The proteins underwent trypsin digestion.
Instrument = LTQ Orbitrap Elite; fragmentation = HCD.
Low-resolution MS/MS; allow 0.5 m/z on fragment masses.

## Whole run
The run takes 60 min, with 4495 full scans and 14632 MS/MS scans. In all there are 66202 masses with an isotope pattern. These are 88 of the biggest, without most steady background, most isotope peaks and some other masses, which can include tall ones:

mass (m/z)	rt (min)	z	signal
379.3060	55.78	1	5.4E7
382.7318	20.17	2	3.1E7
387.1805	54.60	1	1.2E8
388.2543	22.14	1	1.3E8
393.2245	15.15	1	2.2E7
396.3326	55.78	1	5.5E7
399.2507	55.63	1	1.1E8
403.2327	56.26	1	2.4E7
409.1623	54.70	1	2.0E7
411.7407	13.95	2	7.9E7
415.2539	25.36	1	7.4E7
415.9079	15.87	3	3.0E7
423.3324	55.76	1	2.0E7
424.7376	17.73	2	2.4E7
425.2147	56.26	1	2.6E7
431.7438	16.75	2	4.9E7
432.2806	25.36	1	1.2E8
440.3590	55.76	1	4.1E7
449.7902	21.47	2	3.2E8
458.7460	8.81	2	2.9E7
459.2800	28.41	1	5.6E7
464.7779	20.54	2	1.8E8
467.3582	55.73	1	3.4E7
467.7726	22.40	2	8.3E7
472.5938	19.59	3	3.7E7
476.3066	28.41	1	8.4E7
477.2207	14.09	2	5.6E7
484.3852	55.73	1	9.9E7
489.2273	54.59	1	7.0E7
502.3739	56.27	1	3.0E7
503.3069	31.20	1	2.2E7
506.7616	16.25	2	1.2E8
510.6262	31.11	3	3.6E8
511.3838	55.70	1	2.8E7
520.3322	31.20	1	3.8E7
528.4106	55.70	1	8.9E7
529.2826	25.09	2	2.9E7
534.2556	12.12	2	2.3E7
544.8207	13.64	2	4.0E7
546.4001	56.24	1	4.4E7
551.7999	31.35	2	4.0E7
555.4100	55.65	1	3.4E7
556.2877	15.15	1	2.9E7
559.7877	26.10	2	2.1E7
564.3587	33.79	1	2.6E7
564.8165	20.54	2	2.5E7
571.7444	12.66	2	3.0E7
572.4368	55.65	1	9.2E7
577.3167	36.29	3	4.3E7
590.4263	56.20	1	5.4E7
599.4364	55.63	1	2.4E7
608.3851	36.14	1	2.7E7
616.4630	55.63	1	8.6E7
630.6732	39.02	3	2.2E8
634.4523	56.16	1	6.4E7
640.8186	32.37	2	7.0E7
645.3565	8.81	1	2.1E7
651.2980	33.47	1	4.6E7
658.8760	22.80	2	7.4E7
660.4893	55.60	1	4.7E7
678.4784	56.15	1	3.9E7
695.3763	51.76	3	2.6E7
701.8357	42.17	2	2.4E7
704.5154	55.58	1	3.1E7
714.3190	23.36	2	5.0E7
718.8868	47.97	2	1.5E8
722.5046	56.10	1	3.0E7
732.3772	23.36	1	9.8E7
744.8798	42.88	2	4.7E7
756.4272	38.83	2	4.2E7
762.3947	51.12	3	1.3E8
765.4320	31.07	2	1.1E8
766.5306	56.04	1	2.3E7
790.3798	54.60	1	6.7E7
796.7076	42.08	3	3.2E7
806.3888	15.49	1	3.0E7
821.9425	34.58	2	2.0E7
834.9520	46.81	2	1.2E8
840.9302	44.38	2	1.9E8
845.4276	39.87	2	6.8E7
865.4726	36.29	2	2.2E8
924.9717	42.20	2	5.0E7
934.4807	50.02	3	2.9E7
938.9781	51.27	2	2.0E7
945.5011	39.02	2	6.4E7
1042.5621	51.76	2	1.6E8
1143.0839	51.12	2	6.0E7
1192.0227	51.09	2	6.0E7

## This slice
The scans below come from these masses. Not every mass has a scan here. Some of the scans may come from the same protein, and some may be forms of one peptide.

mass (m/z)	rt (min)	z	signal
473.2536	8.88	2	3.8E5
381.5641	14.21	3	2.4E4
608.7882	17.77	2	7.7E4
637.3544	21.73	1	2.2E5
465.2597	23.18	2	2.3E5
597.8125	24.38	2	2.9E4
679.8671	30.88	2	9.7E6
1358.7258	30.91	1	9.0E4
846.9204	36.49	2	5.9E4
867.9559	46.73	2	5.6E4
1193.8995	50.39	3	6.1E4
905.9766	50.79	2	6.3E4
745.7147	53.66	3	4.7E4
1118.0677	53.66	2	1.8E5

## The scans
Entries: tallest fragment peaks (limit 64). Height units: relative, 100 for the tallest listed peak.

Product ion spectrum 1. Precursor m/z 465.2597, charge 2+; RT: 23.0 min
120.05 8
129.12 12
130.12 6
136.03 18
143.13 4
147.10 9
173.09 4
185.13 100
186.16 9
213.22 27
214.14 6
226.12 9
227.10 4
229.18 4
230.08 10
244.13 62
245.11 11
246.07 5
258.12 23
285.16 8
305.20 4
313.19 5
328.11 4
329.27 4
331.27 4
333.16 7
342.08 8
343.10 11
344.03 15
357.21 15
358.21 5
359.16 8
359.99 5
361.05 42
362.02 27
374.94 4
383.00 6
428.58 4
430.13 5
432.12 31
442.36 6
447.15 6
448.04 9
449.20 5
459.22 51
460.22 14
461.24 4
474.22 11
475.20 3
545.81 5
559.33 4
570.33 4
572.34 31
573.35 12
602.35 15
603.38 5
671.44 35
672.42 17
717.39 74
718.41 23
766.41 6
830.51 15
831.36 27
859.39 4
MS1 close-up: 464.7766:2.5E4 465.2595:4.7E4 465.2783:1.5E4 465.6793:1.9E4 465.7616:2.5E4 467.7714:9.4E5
Peptide matches:
  VIDGGMIPK: almost certain, 99%
Protein: Acetylglutamate kinase (argB, B8I8A5)
Annotation: {"129.12": "y1-H2O", "147.10": "y1", "185.13": "a2", "213.22": "b2", "226.12": "y2-H2O", "244.13": "y2", "328.11": "b3", "357.21": "y3", "358.21": "y3 M+1", "359.16": "y7^2", "442.36": "b5", "573.35": "b6", "602.35": "y6", "603.38": "y6 M+1", "717.39": "y7", "718.41": "y7 M+1", "830.51": "y8"}

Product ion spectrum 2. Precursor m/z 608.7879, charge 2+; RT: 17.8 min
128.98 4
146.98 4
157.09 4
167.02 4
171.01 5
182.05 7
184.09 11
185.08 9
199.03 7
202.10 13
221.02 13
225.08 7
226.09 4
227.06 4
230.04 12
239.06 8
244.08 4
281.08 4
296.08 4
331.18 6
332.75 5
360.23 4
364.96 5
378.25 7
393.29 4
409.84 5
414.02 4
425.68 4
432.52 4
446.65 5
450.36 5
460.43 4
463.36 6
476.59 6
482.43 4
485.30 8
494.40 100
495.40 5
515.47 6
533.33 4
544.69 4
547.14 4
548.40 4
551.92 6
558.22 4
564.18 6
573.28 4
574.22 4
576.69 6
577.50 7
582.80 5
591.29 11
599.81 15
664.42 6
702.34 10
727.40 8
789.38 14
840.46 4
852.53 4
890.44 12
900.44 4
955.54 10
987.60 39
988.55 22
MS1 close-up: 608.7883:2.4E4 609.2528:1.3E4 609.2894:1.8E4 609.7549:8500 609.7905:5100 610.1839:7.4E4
Peptide matches:
  NDPTSELESPK: almost certain, 99%
Protein: Tyrosine recombinase XerC (xerC, B8I2V9)
Annotation: {"202.10": "a2", "230.04": "b2", "244.08": "y2", "331.18": "y3", "494.40": "y9^2", "573.28": "y5", "599.81": "precursor-H2O^2", "702.34": "y6", "789.38": "y7", "890.44": "y8", "955.54": "b9-H2O", "987.60": "y9", "988.55": "y9 M+1"}

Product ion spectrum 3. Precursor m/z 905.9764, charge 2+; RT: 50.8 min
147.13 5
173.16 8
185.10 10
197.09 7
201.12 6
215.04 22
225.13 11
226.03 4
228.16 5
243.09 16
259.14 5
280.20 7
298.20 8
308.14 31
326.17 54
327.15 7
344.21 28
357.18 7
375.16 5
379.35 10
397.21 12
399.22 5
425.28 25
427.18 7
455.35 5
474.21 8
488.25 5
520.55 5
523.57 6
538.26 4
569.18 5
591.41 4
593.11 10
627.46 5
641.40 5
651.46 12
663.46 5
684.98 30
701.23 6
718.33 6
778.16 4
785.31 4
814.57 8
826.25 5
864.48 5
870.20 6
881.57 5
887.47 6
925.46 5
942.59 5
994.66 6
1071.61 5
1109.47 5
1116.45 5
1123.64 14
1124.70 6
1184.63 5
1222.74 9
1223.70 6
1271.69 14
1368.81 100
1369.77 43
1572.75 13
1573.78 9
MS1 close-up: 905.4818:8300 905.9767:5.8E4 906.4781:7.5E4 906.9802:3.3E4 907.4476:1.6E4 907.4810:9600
Peptide matches:
  ELTVPSIEQYYLEVK: almost certain, 99%
Protein: ATP-dependent RNA helicase CshA (Ccel_2488, B8I651)
Annotation: {"147.13": "y1", "225.13": "b2-H2O", "228.16": "y2-H2O", "243.09": "b2", "326.17": "b3-H2O", "344.21": "b3", "357.18": "y3-H2O", "375.16": "y3", "425.28": "b4-H2O", "488.25": "y4", "593.11": "y9^2", "627.46": "b6", "651.46": "y5", "684.98": "y11^2", "814.57": "y6", "925.46": "y7-NH3", "942.59": "y7", "1071.61": "y8", "1184.63": "y9", "1271.69": "y10", "1368.81": "y11", "1369.77": "y11 M+1"}

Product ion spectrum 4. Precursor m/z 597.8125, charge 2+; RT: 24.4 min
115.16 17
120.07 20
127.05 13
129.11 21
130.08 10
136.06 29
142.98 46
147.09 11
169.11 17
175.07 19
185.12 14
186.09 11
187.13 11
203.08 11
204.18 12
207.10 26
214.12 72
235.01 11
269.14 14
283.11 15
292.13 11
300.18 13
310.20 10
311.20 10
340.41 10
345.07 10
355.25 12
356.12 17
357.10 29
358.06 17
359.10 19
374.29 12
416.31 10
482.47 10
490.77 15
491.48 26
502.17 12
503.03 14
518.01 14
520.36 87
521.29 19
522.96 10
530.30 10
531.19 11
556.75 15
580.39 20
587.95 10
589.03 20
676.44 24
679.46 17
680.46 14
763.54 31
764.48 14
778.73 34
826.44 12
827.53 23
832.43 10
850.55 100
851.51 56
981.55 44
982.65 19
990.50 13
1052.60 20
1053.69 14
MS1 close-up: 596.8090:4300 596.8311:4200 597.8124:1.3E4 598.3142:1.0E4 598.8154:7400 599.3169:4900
Peptide matches:
  AAAMSSGVPLYK: almost certain, 99%
Protein: Enolase (eno, F4BUI5, Methanothrix soehngenii)
Annotation: {"115.16": "a2", "129.11": "y1-H2O", "136.06": "imm(Y)", "142.98": "b2", "147.09": "y1", "214.12": "b3", "310.20": "y2", "345.07": "b4", "491.48": "y9^2", "520.36": "y4", "521.29": "y4 M+1", "589.03": "precursor-H2O^2", "676.44": "y6", "763.54": "y7", "764.48": "y7 M+1", "850.55": "y8", "851.51": "y8 M+1", "981.55": "y9", "982.65": "y9 M+1", "1052.60": "y10", "1053.69": "y10 M+1"}

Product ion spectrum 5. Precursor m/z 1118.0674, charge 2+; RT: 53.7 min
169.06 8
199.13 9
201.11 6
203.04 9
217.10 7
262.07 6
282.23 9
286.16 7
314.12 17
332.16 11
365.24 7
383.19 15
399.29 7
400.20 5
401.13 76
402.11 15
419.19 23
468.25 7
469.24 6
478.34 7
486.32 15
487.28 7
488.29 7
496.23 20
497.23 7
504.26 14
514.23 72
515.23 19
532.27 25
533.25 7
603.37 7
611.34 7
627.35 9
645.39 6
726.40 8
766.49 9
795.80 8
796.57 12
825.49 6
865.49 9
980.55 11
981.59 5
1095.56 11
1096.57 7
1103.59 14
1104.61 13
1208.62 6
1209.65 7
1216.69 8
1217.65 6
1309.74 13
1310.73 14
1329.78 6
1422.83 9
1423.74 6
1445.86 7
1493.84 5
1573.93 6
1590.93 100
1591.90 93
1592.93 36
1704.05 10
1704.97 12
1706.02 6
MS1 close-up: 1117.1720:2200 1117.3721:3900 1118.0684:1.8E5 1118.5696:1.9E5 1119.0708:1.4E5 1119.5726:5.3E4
Peptide matches:
  DSESIIPALTIDDVYDLIDK: almost certain, 99%
Protein: Acetylglutamate kinase (argB, B8I8A5)
Annotation: {"203.04": "b2", "262.07": "y2", "314.12": "b3-H2O", "332.16": "b3", "401.13": "b4-H2O", "402.11": "b4-H2O M+1", "419.19": "b4", "504.26": "a5", "514.23": "b5-H2O", "515.23": "b5-H2O M+1", "532.27": "b5", "533.25": "b5 M+1", "603.37": "y5", "627.35": "b6-H2O", "645.39": "b6", "766.49": "y6", "865.49": "y7", "980.55": "y8", "981.59": "y8 M+1", "1095.56": "y9", "1096.57": "y9 M+1", "1208.62": "y10", "1309.74": "y11", "1422.83": "y12", "1423.74": "y12 M+1", "1493.84": "y13", "1573.93": "y14-NH3", "1590.93": "y14", "1591.90": "y14 M+1", "1704.05": "y15", "1704.97": "y15 M+1"}

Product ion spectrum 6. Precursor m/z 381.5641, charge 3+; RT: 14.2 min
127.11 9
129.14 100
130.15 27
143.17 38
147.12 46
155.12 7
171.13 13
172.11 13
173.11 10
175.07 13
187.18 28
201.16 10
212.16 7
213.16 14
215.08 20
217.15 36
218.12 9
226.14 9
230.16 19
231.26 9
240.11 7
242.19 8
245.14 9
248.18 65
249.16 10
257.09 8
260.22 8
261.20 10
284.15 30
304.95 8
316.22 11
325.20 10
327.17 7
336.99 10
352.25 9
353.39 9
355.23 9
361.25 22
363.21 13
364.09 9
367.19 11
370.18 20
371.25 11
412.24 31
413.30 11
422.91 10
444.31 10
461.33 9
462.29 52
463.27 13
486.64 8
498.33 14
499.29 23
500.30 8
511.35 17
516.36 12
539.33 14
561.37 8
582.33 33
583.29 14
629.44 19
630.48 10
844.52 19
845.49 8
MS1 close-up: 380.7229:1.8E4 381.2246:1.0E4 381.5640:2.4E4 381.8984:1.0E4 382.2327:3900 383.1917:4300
Peptide matches:
  AVKPDAVTLTK: almost certain, 99%
Protein: Phosphate transport regulator (Ccel_2118, B8I430)
Annotation: {"129.14": "y1-H2O", "143.17": "a2", "147.12": "y1", "171.13": "b2", "230.16": "y2-H2O", "248.18": "y2", "361.25": "y3", "422.91": "y8^2", "444.31": "y4-H2O", "462.29": "y4", "463.27": "y4 M+1", "511.35": "b5", "561.37": "y5", "582.33": "b6", "583.29": "b6 M+1", "844.52": "y8", "845.49": "y8 M+1"}

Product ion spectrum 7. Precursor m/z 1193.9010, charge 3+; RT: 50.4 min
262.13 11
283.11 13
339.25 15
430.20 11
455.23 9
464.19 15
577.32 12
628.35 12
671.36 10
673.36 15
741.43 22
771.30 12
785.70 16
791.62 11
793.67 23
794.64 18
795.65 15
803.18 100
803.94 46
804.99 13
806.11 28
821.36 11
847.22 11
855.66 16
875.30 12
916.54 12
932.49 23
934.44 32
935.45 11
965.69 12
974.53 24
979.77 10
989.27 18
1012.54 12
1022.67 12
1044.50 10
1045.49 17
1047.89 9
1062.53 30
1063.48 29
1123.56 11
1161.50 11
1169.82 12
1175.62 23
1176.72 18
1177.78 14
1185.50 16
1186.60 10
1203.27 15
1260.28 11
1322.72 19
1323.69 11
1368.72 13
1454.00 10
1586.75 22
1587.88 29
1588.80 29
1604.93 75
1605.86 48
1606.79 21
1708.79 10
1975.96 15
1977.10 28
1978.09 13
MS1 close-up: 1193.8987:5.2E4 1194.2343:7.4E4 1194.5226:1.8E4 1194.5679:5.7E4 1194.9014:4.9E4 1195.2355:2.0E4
Peptide matches: unidentified

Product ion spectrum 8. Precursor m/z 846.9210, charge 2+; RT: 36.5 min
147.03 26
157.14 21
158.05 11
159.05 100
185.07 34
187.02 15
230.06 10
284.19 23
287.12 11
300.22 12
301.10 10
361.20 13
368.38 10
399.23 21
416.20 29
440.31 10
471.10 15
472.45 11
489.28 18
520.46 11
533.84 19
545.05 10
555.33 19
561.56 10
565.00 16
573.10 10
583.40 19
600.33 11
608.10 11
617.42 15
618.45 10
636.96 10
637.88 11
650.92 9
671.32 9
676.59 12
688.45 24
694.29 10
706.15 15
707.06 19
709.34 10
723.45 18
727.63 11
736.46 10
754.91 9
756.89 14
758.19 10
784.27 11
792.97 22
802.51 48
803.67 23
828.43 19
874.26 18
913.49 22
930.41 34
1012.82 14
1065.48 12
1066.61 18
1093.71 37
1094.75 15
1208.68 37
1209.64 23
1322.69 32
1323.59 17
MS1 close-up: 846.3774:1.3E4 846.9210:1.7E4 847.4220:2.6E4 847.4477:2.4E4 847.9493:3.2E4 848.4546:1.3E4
Peptide matches:
  ALWNDYQNAQQTIK: almost certain, 99%
Protein: Restriction endonuclease MspI (Ccel_2866, B8I860)
Annotation: {"147.03": "y1", "157.14": "a2", "159.05": "imm(W)", "185.07": "b2", "361.20": "y3", "489.28": "y4", "583.40": "b5-NH3", "600.33": "b5", "617.42": "y5", "688.45": "y6", "754.91": "y12^2", "802.51": "y7", "803.67": "y7 M+1", "913.49": "y8-NH3", "930.41": "y8", "1093.71": "y9", "1094.75": "y9 M+1", "1208.68": "y10", "1209.64": "y10 M+1", "1322.69": "y11", "1323.59": "y11 M+1"}

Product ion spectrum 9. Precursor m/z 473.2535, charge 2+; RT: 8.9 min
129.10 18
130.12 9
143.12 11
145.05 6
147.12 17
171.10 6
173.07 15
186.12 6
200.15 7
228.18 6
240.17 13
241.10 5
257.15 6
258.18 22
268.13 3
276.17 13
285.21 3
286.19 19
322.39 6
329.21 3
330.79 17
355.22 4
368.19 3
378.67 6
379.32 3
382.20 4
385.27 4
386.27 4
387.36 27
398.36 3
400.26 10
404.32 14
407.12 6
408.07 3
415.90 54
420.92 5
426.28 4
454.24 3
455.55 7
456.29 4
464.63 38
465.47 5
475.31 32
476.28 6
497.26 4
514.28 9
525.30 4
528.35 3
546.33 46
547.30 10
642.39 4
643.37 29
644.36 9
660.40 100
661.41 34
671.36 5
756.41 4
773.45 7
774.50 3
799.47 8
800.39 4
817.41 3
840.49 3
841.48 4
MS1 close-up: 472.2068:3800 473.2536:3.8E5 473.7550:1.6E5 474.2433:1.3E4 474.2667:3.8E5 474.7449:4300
Peptide matches:
  DGLNAAKEK: almost certain, 99%
Protein: General stress protein (Ccel_1336, B8I192)
Annotation: {"129.10": "y1-H2O", "145.05": "a2", "147.12": "y1", "173.07": "b2", "258.18": "a3 or y2-H2O", "268.13": "b3-H2O", "276.17": "y2", "286.19": "b3", "330.79": "y6^2", "382.20": "b4-H2O", "386.27": "y3-H2O", "387.36": "y7^2", "400.26": "b4", "404.32": "y3", "415.90": "y8^2", "454.24": "b5-NH3", "464.63": "precursor-H2O^2", "475.31": "y4", "476.28": "y4 M+1", "514.28": "a6", "525.30": "b6-NH3", "528.35": "y5-H2O", "546.33": "y5", "547.30": "y5 M+1", "643.37": "y6-NH3", "644.36": "y6-NH3 M+1", "660.40": "y6", "661.41": "y6 M+1", "756.41": "y7-NH3", "773.45": "y7", "774.50": "y7 M+1", "799.47": "b8", "800.39": "b8 M+1"}

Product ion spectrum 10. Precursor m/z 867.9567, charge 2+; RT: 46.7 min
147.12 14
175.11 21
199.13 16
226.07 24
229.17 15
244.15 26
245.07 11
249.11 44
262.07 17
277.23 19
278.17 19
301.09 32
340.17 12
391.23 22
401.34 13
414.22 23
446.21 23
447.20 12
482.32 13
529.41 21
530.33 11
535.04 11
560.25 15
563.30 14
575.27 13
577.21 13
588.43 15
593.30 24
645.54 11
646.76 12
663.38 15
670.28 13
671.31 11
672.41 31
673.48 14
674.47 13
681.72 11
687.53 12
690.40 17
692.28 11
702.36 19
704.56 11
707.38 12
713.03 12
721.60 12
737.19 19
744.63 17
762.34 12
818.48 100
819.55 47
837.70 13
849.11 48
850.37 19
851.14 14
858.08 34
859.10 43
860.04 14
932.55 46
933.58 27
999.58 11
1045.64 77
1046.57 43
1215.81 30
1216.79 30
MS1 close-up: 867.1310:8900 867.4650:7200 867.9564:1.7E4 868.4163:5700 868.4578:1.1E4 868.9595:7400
Peptide matches:
  LYNEGILNPQFALDK: almost certain, 99%
Protein: Extracellular solute-binding protein family 1 (Ccel_0145, B8I4H9)
Annotation: {"147.12": "y1", "244.15": "y2-H2O", "249.11": "a2", "262.07": "y2", "277.23": "b2", "391.23": "b3", "446.21": "y4", "560.25": "b5-NH3", "577.21": "b5", "593.30": "y5", "672.41": "b6-H2O", "673.48": "b6-H2O M+1", "690.40": "b6", "818.48": "y7", "819.55": "y7 M+1", "859.10": "precursor-H2O^2", "932.55": "y8", "933.58": "y8 M+1", "1045.64": "y9", "1046.57": "y9 M+1", "1215.81": "y11"}

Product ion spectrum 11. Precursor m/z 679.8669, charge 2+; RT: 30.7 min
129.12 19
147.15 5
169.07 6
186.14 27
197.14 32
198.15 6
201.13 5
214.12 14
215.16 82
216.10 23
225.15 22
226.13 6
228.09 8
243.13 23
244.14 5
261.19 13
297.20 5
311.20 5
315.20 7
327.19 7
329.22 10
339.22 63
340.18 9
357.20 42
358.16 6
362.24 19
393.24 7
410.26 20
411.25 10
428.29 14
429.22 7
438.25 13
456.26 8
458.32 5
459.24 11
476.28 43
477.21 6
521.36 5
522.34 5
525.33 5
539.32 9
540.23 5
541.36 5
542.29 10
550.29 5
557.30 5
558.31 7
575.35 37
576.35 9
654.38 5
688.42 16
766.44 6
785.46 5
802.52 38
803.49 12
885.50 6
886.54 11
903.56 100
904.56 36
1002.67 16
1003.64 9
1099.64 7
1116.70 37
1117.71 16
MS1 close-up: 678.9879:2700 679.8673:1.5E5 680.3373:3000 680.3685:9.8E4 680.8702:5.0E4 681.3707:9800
Peptide matches:
  EINVTNIVNTNK: almost certain, 99%
Protein: Tyrosine recombinase XerC (xerC, B8I2V9)
Annotation: {"129.12": "y1-H2O", "147.15": "y1", "215.16": "a2", "225.15": "b2-H2O", "243.13": "b2", "261.19": "y2", "329.22": "a3", "339.22": "b3-H2O", "357.20": "b3", "358.16": "b3 M+1", "362.24": "y3", "428.29": "a4", "438.25": "b4-H2O", "456.26": "b4", "458.32": "y4-H2O", "459.24": "y4-NH3", "476.28": "y4", "477.21": "y4 M+1", "539.32": "b5-H2O", "558.31": "y5-NH3", "575.35": "y5", "576.35": "y5 M+1", "654.38": "b6-NH3", "688.42": "y6", "766.44": "b7-H2O", "785.46": "y7-NH3", "802.52": "y7", "803.49": "y7 M+1", "885.50": "y8-H2O", "886.54": "y8-NH3", "903.56": "y8", "904.56": "y8 M+1", "1002.67": "y9", "1003.64": "y9 M+1", "1099.64": "y10-NH3", "1116.70": "y10", "1117.71": "y10 M+1"}

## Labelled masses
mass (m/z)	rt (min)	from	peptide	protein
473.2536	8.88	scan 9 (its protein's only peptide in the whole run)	DGLNAAKEK	General stress protein (B8I192) (rests on one peptide)
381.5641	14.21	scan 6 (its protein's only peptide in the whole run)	AVKPDAVTLTK	Phosphate transport regulator (B8I430) (rests on one peptide)
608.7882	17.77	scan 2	NDPTSELESPK	xerC
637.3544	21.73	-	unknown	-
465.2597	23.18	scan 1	VIDGGMIPK	argB
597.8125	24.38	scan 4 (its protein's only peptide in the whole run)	AAAMSSGVPLYK	eno (rests on one peptide)
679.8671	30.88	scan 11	EINVTNIVNTNK	xerC
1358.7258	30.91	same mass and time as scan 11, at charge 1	EINVTNIVNTNK	xerC
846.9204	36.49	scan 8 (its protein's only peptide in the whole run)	ALWNDYQNAQQTIK	Restriction endonuclease MspI (B8I860) (rests on one peptide)
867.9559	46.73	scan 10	LYNEGILNPQFALDK	Extracellular solute-binding protein family 1 (B8I4H9)
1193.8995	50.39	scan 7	unknown	-
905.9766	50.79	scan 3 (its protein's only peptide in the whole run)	ELTVPSIEQYYLEVK	ATP-dependent RNA helicase CshA (B8I651) (rests on one peptide)
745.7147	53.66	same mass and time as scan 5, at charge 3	DSESIIPALTIDDVYDLIDK	argB
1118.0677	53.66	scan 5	DSESIIPALTIDDVYDLIDK	argB

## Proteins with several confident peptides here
- Scans 1 and 5: 2 peptides of Acetylglutamate kinase (argB, B8I8A5). These scans cover residues 220-239 and 241-249 of its 303 residues.
- Scans 2 and 11: 2 peptides of Tyrosine recombinase XerC (xerC, B8I2V9). These scans cover residues 39-50 and 92-102 of its 294 residues.